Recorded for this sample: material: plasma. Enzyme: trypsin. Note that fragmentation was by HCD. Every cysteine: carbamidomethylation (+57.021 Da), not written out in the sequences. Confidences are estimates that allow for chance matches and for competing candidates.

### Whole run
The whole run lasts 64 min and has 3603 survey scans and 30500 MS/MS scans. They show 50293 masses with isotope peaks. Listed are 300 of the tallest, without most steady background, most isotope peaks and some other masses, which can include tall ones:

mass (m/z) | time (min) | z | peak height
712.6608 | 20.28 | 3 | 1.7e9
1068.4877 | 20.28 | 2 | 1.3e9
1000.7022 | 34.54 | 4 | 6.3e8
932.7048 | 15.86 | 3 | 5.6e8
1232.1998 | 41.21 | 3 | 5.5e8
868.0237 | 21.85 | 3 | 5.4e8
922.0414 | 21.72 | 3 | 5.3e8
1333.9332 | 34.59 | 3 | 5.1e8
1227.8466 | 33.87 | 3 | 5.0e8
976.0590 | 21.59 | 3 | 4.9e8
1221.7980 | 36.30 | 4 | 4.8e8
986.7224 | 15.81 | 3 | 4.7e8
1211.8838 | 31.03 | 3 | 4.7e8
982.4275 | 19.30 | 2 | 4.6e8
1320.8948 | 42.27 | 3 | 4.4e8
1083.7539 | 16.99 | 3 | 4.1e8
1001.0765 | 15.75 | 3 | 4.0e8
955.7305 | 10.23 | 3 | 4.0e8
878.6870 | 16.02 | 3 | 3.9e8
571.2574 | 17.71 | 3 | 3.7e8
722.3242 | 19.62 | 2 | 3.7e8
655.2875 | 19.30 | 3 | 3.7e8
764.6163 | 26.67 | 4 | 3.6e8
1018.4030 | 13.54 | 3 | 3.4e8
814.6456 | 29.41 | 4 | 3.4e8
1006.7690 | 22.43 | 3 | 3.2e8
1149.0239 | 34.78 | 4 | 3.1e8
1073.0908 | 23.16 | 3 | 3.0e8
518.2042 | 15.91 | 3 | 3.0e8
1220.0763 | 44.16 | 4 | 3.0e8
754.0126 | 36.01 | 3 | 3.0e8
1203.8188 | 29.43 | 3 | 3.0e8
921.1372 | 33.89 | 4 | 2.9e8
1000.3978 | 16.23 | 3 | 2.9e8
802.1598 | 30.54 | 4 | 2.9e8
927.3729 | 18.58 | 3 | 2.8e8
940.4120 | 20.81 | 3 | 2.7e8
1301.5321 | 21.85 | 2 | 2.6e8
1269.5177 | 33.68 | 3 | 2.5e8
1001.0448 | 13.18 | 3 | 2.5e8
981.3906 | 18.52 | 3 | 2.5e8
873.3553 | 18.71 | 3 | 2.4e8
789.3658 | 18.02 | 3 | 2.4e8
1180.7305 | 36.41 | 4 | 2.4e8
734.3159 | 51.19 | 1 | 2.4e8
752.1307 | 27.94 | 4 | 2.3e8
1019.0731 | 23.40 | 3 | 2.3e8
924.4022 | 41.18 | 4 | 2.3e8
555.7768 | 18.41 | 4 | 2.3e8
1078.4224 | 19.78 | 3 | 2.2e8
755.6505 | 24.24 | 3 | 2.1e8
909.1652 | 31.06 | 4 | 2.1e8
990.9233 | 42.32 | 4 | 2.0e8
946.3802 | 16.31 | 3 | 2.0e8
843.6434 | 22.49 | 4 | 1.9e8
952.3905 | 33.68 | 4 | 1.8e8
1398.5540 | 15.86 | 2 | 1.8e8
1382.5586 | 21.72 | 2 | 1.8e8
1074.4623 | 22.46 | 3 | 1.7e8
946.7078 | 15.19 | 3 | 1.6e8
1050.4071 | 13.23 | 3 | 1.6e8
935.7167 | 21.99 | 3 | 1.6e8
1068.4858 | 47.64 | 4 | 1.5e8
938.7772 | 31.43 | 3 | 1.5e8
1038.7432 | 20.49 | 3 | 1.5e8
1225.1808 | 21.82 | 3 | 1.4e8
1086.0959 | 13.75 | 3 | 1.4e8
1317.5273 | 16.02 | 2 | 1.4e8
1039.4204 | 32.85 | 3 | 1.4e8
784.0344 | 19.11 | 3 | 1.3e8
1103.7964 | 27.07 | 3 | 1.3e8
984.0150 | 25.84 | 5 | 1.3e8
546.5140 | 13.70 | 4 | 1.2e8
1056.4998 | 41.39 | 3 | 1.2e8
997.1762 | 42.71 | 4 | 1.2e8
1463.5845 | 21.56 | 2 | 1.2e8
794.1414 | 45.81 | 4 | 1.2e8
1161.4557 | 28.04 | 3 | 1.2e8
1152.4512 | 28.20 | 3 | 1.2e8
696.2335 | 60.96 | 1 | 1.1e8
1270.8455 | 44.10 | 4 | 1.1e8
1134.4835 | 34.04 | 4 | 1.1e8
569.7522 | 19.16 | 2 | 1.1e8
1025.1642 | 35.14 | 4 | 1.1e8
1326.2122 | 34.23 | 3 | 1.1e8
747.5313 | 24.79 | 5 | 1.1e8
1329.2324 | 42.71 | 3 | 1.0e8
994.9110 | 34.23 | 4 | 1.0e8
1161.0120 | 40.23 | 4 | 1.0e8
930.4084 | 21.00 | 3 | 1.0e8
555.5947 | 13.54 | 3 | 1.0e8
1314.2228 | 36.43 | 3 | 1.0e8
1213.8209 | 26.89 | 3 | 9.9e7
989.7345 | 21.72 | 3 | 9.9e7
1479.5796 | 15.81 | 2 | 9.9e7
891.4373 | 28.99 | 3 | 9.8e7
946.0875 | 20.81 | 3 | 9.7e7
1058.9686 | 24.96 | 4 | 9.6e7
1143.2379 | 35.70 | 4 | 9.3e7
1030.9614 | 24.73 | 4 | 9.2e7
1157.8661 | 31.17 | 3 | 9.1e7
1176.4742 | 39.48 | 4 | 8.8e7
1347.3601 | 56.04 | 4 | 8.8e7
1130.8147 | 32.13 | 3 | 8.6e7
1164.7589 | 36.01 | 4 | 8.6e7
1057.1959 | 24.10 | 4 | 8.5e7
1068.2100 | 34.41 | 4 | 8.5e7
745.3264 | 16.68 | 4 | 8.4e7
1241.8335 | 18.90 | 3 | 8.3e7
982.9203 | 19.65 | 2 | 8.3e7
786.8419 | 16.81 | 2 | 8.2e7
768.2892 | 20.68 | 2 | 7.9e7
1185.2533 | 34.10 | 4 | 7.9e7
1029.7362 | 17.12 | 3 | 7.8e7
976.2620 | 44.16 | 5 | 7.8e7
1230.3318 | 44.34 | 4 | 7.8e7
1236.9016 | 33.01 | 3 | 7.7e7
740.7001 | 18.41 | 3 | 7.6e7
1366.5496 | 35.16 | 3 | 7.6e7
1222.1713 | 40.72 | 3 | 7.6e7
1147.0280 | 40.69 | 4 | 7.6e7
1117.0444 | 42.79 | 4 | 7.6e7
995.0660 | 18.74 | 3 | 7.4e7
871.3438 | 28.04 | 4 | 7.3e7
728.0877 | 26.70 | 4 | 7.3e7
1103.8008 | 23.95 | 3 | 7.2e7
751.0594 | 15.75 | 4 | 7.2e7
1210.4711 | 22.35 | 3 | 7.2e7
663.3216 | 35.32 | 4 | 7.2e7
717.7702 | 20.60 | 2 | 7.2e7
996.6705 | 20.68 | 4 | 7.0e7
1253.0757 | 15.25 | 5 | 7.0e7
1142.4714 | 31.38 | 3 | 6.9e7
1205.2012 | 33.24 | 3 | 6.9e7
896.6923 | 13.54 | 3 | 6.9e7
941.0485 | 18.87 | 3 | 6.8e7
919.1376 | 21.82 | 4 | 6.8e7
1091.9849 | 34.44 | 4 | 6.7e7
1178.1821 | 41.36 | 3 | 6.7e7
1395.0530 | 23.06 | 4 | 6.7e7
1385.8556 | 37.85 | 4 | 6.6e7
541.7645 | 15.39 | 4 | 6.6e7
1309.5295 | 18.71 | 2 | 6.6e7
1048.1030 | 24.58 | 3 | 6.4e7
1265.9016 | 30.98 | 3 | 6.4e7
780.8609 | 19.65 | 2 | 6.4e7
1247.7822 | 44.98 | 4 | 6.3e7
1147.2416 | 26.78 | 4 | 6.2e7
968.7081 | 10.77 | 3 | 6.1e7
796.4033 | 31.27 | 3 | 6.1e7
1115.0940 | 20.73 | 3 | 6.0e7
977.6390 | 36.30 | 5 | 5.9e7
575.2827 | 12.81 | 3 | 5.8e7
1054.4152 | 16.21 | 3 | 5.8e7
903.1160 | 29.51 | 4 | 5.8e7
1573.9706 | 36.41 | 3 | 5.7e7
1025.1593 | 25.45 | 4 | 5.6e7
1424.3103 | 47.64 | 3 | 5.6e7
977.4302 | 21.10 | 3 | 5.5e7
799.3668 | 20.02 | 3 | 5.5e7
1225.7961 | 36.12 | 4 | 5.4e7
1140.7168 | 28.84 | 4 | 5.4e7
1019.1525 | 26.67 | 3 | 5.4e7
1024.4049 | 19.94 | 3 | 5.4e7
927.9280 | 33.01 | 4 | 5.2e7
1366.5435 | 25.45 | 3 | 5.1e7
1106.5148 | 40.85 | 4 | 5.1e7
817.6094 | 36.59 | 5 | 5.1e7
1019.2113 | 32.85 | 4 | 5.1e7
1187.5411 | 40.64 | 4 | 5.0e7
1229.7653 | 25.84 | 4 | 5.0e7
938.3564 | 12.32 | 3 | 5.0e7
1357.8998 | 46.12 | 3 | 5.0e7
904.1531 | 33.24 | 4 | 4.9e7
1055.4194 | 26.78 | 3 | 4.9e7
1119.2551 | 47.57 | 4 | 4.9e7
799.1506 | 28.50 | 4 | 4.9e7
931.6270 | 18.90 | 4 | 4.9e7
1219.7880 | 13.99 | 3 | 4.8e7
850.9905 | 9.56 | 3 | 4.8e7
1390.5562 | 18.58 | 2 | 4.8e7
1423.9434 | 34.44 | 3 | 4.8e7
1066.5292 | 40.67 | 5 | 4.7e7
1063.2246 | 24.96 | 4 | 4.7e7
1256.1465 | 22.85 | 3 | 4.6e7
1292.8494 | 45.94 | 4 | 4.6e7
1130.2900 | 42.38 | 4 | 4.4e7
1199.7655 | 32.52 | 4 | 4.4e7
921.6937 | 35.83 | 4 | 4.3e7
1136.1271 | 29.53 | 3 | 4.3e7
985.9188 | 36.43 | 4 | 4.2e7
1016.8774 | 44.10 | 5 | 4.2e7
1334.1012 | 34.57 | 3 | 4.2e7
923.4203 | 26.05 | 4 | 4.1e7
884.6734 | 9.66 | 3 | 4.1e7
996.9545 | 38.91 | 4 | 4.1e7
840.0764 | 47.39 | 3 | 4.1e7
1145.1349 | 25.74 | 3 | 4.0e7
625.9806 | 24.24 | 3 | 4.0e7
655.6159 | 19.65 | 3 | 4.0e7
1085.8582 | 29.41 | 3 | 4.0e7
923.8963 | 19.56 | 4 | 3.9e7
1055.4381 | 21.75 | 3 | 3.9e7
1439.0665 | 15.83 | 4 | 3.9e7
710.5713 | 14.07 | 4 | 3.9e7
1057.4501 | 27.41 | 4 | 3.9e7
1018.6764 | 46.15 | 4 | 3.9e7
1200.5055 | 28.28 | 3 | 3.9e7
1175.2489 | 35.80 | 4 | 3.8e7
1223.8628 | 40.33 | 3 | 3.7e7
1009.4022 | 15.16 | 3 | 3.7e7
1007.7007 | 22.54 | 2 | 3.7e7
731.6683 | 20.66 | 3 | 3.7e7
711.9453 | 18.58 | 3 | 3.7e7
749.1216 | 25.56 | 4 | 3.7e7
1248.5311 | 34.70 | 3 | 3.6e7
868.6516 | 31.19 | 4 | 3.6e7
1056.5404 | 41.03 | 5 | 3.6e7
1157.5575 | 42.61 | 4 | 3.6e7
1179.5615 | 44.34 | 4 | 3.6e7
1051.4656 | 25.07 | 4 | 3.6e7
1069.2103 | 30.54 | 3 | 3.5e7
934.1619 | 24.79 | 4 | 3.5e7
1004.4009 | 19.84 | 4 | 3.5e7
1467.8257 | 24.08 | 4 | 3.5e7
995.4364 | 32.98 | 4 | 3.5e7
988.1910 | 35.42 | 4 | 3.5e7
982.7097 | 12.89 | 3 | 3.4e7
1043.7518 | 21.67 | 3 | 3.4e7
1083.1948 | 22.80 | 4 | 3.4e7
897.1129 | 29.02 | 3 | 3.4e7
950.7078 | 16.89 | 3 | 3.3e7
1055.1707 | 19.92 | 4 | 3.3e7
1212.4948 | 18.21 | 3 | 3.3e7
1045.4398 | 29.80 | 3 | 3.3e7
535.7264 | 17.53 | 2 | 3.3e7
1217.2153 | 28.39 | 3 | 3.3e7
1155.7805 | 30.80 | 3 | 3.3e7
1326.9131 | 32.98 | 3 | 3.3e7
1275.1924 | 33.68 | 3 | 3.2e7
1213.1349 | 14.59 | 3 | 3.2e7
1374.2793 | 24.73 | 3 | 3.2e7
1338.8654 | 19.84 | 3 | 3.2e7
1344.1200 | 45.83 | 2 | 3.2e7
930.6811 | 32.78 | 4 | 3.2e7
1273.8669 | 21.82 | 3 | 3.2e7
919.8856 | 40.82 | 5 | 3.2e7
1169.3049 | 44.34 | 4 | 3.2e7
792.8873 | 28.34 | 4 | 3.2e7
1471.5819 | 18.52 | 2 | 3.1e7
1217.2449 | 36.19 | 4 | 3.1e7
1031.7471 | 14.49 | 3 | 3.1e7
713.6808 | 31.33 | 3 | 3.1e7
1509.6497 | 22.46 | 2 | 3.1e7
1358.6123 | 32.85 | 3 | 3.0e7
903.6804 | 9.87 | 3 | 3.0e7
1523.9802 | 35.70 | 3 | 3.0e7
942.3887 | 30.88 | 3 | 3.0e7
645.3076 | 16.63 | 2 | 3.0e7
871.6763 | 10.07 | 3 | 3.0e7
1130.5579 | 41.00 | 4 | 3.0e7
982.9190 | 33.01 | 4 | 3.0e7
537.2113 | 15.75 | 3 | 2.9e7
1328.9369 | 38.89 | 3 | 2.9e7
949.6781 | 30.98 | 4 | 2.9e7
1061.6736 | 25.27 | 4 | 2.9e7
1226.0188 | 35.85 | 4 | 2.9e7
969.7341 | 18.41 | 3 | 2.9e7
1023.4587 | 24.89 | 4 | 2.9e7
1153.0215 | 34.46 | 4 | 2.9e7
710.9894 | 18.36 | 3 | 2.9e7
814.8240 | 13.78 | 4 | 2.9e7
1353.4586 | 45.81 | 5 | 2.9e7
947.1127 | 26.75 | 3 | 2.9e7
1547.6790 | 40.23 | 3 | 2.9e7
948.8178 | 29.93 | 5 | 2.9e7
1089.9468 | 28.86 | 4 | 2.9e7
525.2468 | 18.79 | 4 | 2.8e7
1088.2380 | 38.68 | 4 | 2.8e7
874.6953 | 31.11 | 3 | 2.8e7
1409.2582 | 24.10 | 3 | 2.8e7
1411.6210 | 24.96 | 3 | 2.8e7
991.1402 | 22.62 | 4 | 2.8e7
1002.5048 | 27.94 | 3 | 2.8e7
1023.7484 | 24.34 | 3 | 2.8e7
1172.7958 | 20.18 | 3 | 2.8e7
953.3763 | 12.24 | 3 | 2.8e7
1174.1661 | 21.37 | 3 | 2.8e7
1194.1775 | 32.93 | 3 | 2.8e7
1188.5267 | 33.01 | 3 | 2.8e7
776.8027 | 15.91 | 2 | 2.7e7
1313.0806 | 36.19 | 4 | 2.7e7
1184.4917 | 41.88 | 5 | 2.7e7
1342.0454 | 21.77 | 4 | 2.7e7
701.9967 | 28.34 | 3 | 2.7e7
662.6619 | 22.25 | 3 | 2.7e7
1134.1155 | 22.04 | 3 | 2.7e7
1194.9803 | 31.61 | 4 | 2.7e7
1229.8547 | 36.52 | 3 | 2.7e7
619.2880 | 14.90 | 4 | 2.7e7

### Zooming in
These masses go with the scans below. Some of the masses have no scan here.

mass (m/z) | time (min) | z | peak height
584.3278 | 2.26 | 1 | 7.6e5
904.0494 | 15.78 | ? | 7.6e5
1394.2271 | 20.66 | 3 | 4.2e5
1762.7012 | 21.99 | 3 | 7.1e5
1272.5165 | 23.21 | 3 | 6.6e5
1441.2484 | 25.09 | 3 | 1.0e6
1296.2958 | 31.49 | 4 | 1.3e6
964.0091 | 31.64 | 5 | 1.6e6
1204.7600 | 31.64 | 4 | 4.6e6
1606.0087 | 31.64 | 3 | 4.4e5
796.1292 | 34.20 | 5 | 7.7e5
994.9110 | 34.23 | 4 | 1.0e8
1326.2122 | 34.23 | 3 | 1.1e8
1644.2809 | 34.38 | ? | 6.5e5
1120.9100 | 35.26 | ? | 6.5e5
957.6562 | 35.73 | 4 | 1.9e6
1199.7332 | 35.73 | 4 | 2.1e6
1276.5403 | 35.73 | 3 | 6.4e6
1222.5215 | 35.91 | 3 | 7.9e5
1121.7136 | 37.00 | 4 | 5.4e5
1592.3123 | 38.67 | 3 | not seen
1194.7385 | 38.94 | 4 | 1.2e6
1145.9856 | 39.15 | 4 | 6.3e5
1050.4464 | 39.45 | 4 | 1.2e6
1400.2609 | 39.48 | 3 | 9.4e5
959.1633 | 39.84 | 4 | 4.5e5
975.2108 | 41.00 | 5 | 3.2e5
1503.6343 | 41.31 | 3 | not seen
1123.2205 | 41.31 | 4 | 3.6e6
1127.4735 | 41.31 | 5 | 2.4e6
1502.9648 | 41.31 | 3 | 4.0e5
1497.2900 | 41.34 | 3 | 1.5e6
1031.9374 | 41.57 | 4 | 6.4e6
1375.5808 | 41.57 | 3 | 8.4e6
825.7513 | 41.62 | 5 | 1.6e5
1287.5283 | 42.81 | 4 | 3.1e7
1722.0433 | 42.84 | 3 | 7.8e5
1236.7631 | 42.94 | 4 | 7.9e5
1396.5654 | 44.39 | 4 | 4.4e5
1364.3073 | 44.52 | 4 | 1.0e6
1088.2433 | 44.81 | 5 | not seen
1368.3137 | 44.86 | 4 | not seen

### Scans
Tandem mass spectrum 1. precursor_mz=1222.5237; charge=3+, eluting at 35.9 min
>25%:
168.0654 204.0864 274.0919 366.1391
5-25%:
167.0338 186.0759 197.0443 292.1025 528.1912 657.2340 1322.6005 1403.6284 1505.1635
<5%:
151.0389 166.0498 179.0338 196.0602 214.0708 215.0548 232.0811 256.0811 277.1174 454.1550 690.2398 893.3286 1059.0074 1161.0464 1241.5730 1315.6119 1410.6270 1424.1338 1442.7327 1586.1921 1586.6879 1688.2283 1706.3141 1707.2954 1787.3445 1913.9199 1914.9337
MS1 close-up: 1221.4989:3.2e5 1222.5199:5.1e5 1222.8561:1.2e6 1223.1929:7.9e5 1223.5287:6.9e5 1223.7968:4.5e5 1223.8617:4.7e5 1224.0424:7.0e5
First choice: no reliable match

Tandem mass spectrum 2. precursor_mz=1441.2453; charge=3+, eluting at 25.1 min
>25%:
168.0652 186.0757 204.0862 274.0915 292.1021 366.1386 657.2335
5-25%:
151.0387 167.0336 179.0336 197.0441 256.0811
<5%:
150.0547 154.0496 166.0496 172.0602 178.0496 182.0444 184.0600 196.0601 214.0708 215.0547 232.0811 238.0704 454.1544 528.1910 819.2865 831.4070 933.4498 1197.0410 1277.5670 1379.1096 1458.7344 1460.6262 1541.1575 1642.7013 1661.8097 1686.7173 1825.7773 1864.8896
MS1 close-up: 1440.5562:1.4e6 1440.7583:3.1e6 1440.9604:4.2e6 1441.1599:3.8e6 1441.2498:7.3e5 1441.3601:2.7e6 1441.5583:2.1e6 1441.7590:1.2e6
First choice: no confident match

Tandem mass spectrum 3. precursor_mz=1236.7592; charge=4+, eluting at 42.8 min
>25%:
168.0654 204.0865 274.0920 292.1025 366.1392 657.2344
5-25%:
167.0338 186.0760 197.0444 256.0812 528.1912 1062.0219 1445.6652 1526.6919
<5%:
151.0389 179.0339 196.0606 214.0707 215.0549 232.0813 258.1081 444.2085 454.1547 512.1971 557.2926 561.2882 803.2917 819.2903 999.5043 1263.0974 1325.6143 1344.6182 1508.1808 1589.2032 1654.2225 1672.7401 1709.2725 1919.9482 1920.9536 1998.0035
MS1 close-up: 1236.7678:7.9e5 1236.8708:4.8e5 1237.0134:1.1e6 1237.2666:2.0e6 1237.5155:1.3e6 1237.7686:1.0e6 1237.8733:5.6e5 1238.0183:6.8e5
First choice: no reliable match

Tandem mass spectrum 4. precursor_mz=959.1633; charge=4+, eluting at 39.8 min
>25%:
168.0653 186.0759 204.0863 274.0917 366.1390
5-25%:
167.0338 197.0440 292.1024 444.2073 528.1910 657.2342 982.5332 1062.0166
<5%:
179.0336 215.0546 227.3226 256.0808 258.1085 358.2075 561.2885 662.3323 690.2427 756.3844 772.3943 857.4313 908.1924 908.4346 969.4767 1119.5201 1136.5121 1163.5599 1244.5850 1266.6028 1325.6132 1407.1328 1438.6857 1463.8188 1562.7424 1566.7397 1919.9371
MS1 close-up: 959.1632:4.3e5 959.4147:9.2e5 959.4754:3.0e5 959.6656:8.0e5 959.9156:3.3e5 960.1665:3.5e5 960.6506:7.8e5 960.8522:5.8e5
First choice: SVQEIQATFFYFTPN[Glycan:HexNAc4Hex5NeuAc1]K [strong]
Ion assignments: {"HexNAc-2H2O": 168.07, "HexNAc-H2O": 186.08, "HexNAc": 204.09, "int QE": 258.11, "NeuAc-H2O": 274.09, "NeuAc": 292.10, "y3": 358.21, "HexHexNAc": 366.14, "b4": 444.21, "Hex2HexNAc": 528.19, "HexHexNAcNeuAc": 657.23, "b7": 756.38, "b8": 857.43, "Y1++": 1062.02, "Y2++": 1163.56, "Y3++": 1244.59, "Y4++": 1325.61, "b13": 1562.74, "Y0": 1919.94}

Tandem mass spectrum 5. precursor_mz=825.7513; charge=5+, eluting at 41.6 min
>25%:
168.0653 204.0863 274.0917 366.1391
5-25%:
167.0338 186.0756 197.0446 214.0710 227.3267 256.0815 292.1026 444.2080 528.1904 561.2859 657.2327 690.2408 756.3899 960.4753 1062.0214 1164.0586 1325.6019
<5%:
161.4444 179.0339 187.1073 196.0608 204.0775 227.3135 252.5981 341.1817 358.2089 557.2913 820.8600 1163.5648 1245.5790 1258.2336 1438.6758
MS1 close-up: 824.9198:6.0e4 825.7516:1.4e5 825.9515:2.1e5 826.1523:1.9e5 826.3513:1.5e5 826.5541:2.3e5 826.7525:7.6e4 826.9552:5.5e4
First choice: SVQEIQATFFYFTPN[Glycan:HexNAc4Hex5NeuAc2]K [strong]
Ion assignments: {"HexNAc-2H2O": 168.07, "HexNAc-H2O": 186.08, "b2": 187.11, "HexNAc": 204.09, "NeuAc-H2O": 274.09, "NeuAc": 292.10, "y3-NH3": 341.18, "y3": 358.21, "HexHexNAc": 366.14, "b4": 444.21, "Hex2HexNAc": 528.19, "b5": 557.29, "HexHexNAcNeuAc": 657.23, "b7": 756.39, "Y0++": 960.48, "Y1++": 1062.02, "Y2++": 1163.56, "Y2++ M+1": 1164.06, "Y4++": 1325.60}

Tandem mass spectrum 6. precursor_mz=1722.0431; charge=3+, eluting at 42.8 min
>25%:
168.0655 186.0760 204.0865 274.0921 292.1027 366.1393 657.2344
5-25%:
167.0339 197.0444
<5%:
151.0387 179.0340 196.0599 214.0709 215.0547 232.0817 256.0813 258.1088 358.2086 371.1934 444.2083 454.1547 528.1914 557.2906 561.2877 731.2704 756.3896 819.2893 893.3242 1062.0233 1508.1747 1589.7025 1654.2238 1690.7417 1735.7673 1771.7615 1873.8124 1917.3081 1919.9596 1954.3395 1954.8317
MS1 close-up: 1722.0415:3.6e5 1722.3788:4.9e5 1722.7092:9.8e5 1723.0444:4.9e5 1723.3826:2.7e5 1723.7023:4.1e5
First choice: SVQEIQATFFYFTPNK with an N-glycan of about 3244 Da, composition not settled [strong]
Ion assignments: {"HexNAc-2H2O": 168.07, "HexNAc-H2O": 186.08, "HexNAc": 204.09, "int QE": 258.11, "NeuAc-H2O": 274.09, "NeuAc": 292.10, "y3": 358.21, "HexHexNAc": 366.14, "int QEI": 371.19, "b4": 444.21, "Hex2HexNAc": 528.19, "b5": 557.29, "HexHexNAcNeuAc": 657.23, "b7": 756.39, "Y1++": 1062.02, "Y0": 1919.96}

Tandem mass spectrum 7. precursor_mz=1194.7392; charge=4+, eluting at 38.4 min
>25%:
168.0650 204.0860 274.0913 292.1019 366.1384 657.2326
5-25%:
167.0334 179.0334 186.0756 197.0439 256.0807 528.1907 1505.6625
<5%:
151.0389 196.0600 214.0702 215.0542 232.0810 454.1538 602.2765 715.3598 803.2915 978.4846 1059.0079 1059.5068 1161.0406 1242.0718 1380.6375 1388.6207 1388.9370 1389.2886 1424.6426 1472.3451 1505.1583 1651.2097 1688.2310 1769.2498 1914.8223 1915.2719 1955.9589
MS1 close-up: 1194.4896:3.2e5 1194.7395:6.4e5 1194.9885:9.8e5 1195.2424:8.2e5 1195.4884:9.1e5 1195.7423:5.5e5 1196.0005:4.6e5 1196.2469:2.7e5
First choice: no confident match

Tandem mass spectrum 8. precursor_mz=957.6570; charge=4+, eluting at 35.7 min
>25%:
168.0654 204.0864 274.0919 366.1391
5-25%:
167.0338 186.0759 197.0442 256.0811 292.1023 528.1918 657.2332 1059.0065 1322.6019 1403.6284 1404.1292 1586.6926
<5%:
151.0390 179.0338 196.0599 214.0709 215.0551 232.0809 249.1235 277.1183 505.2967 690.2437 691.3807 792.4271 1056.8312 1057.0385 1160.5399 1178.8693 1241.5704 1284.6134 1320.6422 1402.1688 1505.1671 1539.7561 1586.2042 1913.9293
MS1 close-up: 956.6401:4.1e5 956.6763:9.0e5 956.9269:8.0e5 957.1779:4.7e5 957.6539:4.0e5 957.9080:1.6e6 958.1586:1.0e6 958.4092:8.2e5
First choice: FEVDSPVYN[Glycan:HexNAc4Hex5NeuAc1]ATWSASLK [strong]
Ion assignments: {"HexNAc-2H2O": 168.07, "HexNAc-H2O": 186.08, "HexNAc": 204.09, "a2": 249.12, "NeuAc-H2O": 274.09, "b2": 277.12, "NeuAc": 292.10, "HexHexNAc": 366.14, "y5": 505.30, "Hex2HexNAc": 528.19, "HexHexNAcNeuAc": 657.23, "y6": 691.38, "y7": 792.43, "Y1++": 1059.01, "Y2++": 1160.54, "Y3++": 1241.57, "Y4++": 1322.60, "Y5++": 1403.63, "Y5++ M+1": 1404.13, "Y0": 1913.93}

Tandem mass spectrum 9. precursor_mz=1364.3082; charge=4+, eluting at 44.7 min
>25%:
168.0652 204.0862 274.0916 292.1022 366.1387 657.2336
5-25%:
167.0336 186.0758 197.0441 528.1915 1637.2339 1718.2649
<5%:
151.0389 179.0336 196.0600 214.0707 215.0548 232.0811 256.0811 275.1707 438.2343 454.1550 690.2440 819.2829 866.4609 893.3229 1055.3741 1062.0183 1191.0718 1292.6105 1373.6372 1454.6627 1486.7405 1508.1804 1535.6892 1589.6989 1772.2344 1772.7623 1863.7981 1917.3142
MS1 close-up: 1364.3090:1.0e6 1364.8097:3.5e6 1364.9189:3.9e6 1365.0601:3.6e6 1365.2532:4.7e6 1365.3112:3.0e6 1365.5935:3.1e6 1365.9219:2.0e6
First choice: unknown

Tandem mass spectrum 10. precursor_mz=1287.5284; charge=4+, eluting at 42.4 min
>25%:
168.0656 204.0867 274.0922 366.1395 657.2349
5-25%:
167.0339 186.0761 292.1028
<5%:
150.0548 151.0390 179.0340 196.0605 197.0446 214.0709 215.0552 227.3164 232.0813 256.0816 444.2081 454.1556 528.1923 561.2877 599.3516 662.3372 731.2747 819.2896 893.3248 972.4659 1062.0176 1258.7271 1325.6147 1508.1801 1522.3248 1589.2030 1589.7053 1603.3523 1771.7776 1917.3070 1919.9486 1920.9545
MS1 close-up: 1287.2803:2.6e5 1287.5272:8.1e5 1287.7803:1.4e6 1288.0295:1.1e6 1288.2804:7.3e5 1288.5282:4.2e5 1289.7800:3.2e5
First choice: no peptide assigned

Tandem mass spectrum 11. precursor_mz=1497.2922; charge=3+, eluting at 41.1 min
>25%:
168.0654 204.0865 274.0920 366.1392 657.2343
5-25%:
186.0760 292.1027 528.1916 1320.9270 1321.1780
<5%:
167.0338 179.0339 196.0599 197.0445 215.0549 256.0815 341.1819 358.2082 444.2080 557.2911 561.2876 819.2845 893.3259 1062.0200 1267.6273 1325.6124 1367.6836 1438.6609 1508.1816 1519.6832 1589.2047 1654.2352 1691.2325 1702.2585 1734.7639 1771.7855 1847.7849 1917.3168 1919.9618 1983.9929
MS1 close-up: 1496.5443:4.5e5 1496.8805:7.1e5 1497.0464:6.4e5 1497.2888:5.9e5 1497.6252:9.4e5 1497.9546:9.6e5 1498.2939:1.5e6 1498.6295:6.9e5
First choice: SVQEIQATFFYFTPN[Glycan:HexNAc5Hex6NeuAc2]K [strong]
Ion assignments: {"HexNAc-2H2O": 168.07, "HexNAc-H2O": 186.08, "HexNAc": 204.09, "NeuAc-H2O": 274.09, "NeuAc": 292.10, "y3-NH3": 341.18, "y3": 358.21, "HexHexNAc": 366.14, "b4": 444.21, "Hex2HexNAc": 528.19, "b5": 557.29, "HexHexNAcNeuAc": 657.23, "Y1++": 1062.02, "Y4++": 1325.61, "Y0": 1919.96}

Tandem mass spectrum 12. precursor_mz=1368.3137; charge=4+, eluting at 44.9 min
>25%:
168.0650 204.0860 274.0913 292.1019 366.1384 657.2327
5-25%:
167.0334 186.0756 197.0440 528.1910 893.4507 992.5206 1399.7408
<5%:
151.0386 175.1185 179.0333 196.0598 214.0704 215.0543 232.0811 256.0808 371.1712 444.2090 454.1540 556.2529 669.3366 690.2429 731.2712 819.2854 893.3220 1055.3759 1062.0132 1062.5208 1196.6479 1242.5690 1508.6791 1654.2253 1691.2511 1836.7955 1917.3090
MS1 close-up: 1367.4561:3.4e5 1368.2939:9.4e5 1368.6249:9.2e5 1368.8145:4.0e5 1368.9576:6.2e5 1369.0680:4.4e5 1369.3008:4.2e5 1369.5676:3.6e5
First choice: unidentified

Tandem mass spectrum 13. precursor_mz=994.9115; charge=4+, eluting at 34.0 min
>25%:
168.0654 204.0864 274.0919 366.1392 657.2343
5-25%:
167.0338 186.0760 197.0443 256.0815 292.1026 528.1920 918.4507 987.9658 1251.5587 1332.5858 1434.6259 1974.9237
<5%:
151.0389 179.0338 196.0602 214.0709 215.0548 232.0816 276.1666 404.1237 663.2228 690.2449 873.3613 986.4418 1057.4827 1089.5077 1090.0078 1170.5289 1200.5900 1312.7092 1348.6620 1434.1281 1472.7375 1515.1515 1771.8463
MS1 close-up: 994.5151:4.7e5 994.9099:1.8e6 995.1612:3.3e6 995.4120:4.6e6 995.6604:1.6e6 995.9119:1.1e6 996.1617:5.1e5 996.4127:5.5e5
First choice: VCQDCPLLAPLN[Glycan:HexNAc4Hex5NeuAc2]DTR [strong]
Ion assignments: {"HexNAc-2H2O": 168.07, "HexNAc-H2O": 186.08, "HexNAc": 204.09, "NeuAc-H2O": 274.09, "y2": 276.17, "NeuAc": 292.10, "HexHexNAc": 366.14, "int CQD": 404.12, "Hex2HexNAc": 528.19, "HexHexNAcNeuAc": 657.23, "b5": 663.22, "b7": 873.36, "b8": 986.44, "Y1++": 987.97, "b9": 1057.48, "Y2++": 1089.51, "Y2++ M+1": 1090.01, "Y3++": 1170.53, "Y4++": 1251.56, "Y5++": 1332.59, "Y0": 1771.85, "Y1": 1974.92}

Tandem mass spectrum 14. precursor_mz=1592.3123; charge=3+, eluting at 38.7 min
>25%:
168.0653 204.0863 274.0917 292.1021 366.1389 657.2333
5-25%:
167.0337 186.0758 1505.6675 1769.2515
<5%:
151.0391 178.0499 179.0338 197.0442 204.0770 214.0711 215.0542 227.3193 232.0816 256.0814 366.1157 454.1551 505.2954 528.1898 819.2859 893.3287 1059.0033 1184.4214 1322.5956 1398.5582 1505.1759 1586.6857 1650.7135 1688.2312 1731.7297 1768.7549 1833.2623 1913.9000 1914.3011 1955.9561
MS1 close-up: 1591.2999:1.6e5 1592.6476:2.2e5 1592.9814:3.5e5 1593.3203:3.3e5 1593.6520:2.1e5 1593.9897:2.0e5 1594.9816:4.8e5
First choice: unknown

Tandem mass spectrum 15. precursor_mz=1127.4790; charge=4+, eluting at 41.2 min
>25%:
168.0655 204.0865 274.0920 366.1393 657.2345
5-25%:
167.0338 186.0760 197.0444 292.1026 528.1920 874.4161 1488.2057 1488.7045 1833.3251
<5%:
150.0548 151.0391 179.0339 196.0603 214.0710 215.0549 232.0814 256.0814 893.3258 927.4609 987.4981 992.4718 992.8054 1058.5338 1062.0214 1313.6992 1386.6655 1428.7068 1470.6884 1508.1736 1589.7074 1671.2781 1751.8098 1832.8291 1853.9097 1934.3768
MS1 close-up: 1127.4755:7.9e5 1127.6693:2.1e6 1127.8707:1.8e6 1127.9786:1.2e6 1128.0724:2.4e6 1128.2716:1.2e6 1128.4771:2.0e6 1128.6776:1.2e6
First choice: no peptide assigned

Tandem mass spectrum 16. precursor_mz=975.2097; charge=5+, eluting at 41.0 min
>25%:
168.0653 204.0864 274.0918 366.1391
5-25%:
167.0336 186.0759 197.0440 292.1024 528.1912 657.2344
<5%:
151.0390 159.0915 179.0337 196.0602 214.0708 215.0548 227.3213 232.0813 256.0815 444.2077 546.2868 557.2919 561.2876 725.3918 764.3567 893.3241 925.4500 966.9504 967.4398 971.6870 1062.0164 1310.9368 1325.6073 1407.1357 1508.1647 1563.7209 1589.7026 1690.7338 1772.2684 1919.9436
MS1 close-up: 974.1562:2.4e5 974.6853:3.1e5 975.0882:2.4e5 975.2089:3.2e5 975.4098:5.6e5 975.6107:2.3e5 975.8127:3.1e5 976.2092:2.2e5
First choice: none found

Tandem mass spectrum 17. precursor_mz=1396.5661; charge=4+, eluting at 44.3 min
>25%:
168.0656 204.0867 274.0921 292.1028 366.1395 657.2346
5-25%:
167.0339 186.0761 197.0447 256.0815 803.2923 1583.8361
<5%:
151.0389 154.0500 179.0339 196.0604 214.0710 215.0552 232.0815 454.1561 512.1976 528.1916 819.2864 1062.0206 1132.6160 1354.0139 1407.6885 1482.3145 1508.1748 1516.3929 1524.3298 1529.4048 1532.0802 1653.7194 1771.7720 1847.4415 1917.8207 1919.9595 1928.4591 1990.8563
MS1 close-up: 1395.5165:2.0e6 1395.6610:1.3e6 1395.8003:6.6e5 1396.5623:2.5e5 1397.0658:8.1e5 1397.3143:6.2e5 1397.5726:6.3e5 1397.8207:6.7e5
First choice: unassigned

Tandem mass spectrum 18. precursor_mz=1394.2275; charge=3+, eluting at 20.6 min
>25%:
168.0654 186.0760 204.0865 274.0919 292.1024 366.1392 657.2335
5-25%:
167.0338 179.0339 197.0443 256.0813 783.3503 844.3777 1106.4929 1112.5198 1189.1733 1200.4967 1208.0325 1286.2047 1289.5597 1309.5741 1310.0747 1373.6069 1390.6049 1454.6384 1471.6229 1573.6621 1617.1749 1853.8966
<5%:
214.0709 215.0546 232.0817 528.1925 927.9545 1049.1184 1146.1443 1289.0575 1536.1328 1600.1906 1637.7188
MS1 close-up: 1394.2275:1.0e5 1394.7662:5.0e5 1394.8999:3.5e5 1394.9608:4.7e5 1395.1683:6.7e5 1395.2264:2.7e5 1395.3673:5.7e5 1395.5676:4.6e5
First choice: not identified

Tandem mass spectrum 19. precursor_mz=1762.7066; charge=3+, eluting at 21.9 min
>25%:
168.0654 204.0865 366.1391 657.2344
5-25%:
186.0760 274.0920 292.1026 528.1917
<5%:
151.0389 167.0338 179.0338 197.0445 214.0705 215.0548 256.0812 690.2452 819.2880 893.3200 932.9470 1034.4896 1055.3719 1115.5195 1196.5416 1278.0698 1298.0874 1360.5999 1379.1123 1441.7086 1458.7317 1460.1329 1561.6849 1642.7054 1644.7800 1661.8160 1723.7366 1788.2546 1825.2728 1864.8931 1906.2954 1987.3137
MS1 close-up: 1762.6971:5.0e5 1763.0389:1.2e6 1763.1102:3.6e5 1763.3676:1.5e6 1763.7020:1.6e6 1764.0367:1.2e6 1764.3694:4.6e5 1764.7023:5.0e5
First choice: unidentified

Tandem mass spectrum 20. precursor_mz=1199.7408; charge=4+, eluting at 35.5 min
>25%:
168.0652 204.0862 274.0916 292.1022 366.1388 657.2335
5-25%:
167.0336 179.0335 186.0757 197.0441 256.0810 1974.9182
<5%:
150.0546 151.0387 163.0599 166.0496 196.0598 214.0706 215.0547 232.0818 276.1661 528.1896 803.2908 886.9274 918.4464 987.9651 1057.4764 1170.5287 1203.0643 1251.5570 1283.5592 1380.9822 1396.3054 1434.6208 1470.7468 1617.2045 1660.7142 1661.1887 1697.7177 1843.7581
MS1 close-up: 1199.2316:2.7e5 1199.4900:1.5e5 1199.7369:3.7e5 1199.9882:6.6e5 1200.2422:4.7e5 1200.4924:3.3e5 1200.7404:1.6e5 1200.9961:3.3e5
First choice: not identified

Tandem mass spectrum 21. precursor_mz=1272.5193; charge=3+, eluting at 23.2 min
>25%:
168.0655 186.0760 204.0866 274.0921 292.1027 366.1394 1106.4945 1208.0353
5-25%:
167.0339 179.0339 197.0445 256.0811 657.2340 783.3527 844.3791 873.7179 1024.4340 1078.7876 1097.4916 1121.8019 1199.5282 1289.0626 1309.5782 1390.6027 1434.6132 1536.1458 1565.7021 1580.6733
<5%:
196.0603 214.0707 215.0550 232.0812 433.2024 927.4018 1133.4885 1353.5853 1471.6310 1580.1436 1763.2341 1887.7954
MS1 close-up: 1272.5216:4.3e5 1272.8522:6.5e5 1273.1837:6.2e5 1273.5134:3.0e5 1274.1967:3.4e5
First choice: not identified

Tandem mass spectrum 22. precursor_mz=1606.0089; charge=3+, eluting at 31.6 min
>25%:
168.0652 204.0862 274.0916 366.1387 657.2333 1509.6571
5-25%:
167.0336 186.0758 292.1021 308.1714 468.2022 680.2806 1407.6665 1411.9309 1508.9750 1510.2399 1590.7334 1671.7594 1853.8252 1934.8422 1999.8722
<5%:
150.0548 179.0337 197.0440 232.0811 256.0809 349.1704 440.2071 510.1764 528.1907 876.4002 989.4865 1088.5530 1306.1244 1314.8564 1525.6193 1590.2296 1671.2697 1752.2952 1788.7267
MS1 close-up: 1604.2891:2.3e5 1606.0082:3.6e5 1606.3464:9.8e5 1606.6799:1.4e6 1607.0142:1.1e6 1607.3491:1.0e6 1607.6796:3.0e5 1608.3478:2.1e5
First choice: LGHCPDPVLVNGEFSSSGPVN[Glycan:HexNAc4Hex5NeuAc2]VSDK [strong]
Ion assignments: {"HexNAc-2H2O": 168.07, "HexNAc-H2O": 186.08, "HexNAc": 204.09, "NeuAc-H2O": 274.09, "NeuAc": 292.10, "b3": 308.17, "y3": 349.17, "HexHexNAc": 366.14, "a4": 440.21, "b4": 468.20, "int HCPD": 510.18, "Hex2HexNAc": 528.19, "HexHexNAcNeuAc": 657.23, "b6": 680.28, "b8": 876.40, "b9": 989.49, "b10": 1088.55, "Y0++": 1306.12, "Y1++": 1407.67, "Y3++": 1590.23, "Y3++ M+1": 1590.73, "Y4++": 1671.27, "Y4++ M+1": 1671.76, "Y5++": 1752.30}

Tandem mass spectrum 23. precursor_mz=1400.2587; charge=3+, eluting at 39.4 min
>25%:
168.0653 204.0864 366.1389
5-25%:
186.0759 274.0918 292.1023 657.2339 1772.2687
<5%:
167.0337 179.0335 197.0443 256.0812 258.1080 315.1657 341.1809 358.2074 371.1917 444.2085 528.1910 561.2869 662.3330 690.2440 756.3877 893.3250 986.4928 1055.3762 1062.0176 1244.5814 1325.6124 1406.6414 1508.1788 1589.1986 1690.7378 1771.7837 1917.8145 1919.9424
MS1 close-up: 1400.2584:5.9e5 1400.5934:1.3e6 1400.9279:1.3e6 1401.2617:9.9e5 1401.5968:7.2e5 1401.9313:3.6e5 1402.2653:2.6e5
First choice: SVQEIQATFFYFTPN[Glycan:HexNAc5Hex6NeuAc1]K [strong]
Ion assignments: {"HexNAc-2H2O": 168.07, "HexNAc-H2O": 186.08, "HexNAc": 204.09, "int QE": 258.11, "NeuAc-H2O": 274.09, "NeuAc": 292.10, "b3": 315.17, "y3-NH3": 341.18, "y3": 358.21, "HexHexNAc": 366.14, "int QEI": 371.19, "b4": 444.21, "Hex2HexNAc": 528.19, "HexHexNAcNeuAc": 657.23, "b7": 756.39, "b9-H2O": 986.49, "Y1++": 1062.02, "Y3++": 1244.58, "Y4++": 1325.61, "Y5++": 1406.64, "Y0": 1919.94}

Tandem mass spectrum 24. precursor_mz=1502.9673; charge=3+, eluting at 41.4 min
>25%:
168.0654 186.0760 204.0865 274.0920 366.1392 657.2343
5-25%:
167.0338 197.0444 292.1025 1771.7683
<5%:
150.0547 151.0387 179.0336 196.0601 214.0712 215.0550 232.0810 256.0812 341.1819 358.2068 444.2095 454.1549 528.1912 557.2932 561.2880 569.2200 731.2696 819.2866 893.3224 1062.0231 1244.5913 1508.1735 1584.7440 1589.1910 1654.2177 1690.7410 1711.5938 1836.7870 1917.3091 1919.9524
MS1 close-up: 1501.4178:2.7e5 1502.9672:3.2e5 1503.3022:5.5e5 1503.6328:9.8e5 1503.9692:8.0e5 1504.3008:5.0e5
First choice: SVQEIQATFFYFTPNK carrying about 2587 Da of N-glycan of unsettled composition [strong]
Ion assignments: {"HexNAc-2H2O": 168.07, "HexNAc-H2O": 186.08, "HexNAc": 204.09, "NeuAc-H2O": 274.09, "NeuAc": 292.10, "y3-NH3": 341.18, "y3": 358.21, "HexHexNAc": 366.14, "b4": 444.21, "Hex2HexNAc": 528.19, "b5": 557.29, "HexHexNAcNeuAc": 657.23, "Y1++": 1062.02, "Y3++": 1244.59, "Y0": 1919.95}

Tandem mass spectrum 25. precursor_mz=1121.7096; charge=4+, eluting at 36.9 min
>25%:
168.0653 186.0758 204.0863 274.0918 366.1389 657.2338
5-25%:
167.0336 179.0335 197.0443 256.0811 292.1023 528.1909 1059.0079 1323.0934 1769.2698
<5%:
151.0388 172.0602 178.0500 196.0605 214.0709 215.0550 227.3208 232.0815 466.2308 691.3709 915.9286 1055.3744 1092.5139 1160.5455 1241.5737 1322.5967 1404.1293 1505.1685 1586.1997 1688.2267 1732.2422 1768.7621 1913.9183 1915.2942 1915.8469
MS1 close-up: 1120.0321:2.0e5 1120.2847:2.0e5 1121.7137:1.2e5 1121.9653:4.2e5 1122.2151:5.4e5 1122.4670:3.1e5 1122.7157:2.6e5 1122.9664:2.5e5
First choice: not identified

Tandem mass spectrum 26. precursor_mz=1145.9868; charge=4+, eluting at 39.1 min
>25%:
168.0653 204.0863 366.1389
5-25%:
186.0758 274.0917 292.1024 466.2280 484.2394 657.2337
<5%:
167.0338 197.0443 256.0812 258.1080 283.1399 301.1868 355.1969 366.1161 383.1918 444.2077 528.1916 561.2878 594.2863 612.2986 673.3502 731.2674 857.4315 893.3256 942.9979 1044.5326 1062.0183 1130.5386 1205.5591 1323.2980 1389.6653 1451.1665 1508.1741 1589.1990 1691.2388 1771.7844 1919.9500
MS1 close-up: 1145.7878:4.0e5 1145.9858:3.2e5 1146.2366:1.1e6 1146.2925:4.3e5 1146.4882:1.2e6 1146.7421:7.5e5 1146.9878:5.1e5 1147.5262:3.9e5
First choice: unassigned

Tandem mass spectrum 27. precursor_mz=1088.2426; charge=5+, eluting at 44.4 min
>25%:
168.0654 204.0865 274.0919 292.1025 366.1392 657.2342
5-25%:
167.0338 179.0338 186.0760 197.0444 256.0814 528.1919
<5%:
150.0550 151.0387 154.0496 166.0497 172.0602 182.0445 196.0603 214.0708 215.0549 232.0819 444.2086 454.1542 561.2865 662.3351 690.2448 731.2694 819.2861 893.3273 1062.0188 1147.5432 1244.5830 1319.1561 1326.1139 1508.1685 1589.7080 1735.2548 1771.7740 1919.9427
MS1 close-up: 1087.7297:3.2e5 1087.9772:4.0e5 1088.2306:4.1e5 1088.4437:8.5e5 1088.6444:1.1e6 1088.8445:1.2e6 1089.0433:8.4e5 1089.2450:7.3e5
First choice: no confident match

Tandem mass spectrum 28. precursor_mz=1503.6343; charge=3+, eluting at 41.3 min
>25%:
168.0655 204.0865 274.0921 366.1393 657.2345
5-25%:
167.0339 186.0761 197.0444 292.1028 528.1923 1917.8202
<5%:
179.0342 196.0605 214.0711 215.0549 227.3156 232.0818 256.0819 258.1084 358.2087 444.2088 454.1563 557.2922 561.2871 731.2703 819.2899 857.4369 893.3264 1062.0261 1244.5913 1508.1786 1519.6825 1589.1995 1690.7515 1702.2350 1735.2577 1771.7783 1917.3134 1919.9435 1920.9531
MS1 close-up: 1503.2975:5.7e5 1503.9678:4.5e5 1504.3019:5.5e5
First choice: SVQEIQATFFYFTPNK plus an N-glycan near 2588 Da; its composition is open, taking the precursor as the M+1 isotope peak [strong]
Ion assignments: {"HexNAc-2H2O": 168.07, "HexNAc-H2O": 186.08, "HexNAc": 204.09, "int QE": 258.11, "y3": 358.21, "HexHexNAc": 366.14, "b4": 444.21, "Hex2HexNAc": 528.19, "b5": 557.29, "b8": 857.44, "Y1++": 1062.03, "Y3++": 1244.59, "Y0": 1919.94, "Y0 M+1": 1920.95}

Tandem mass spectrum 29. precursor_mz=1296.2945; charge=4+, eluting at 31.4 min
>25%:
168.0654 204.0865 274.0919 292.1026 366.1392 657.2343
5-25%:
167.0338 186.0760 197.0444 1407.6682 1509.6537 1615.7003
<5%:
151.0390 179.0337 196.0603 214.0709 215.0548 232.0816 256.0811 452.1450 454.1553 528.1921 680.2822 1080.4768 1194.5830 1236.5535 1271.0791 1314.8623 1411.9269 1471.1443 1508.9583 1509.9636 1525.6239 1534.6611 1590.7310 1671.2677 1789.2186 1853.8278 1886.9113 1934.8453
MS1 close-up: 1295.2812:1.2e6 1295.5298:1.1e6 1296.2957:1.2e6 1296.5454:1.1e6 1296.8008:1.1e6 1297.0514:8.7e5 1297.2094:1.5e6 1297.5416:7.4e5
First choice: no confident match

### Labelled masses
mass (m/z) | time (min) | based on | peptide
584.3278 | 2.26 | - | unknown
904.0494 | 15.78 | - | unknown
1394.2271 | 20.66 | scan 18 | unknown
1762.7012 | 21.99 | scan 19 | unknown
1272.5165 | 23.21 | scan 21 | unknown
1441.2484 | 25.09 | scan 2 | unknown
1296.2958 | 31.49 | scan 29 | unknown
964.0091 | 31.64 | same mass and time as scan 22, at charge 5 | LGHCPDPVLVNGEFSSSGPVN[Glycan:HexNAc4Hex5NeuAc2]VSDK
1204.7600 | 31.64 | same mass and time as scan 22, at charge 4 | LGHCPDPVLVNGEFSSSGPVN[Glycan:HexNAc4Hex5NeuAc2]VSDK
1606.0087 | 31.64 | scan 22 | LGHCPDPVLVNGEFSSSGPVN[Glycan:HexNAc4Hex5NeuAc2]VSDK
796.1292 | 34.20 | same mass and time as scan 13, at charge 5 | VCQDCPLLAPLN[Glycan:HexNAc4Hex5NeuAc2]DTR
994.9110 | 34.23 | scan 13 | VCQDCPLLAPLN[Glycan:HexNAc4Hex5NeuAc2]DTR
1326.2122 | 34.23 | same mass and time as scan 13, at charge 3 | VCQDCPLLAPLN[Glycan:HexNAc4Hex5NeuAc2]DTR
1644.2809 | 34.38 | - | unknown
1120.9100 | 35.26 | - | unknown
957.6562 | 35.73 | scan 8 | FEVDSPVYN[Glycan:HexNAc4Hex5NeuAc1]ATWSASLK
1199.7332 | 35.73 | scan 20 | unknown
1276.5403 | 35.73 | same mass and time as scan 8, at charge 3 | FEVDSPVYN[Glycan:HexNAc4Hex5NeuAc1]ATWSASLK
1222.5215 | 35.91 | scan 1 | unknown
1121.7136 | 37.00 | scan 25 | unknown
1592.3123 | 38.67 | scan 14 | unknown
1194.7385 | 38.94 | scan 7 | unknown
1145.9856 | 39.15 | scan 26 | unknown
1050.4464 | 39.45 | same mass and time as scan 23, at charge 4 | SVQEIQATFFYFTPN[Glycan:HexNAc5Hex6NeuAc1]K
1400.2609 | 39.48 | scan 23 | SVQEIQATFFYFTPN[Glycan:HexNAc5Hex6NeuAc1]K
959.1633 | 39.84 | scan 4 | SVQEIQATFFYFTPN[Glycan:HexNAc4Hex5NeuAc1]K
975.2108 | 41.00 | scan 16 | unknown
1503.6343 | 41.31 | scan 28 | SVQEIQATFFYFTPNK with an N-glycan of about 2588 Da, composition not settled, taking the precursor as the M+1 isotope peak
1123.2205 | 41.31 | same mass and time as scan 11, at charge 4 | SVQEIQATFFYFTPN[Glycan:HexNAc5Hex6NeuAc2]K
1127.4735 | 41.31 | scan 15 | unknown
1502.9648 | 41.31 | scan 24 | SVQEIQATFFYFTPNK with an N-glycan of about 2587 Da, composition not settled
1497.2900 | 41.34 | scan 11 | SVQEIQATFFYFTPN[Glycan:HexNAc5Hex6NeuAc2]K
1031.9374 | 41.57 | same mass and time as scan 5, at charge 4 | SVQEIQATFFYFTPN[Glycan:HexNAc4Hex5NeuAc2]K
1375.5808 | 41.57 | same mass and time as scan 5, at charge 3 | SVQEIQATFFYFTPN[Glycan:HexNAc4Hex5NeuAc2]K
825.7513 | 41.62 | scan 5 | SVQEIQATFFYFTPN[Glycan:HexNAc4Hex5NeuAc2]K
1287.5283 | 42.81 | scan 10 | unknown
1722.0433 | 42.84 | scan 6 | SVQEIQATFFYFTPNK with an N-glycan of about 3244 Da, composition not settled
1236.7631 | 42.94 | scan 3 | unknown
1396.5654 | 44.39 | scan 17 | unknown
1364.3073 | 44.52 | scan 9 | unknown
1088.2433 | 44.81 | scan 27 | unknown
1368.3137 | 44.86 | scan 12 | unknown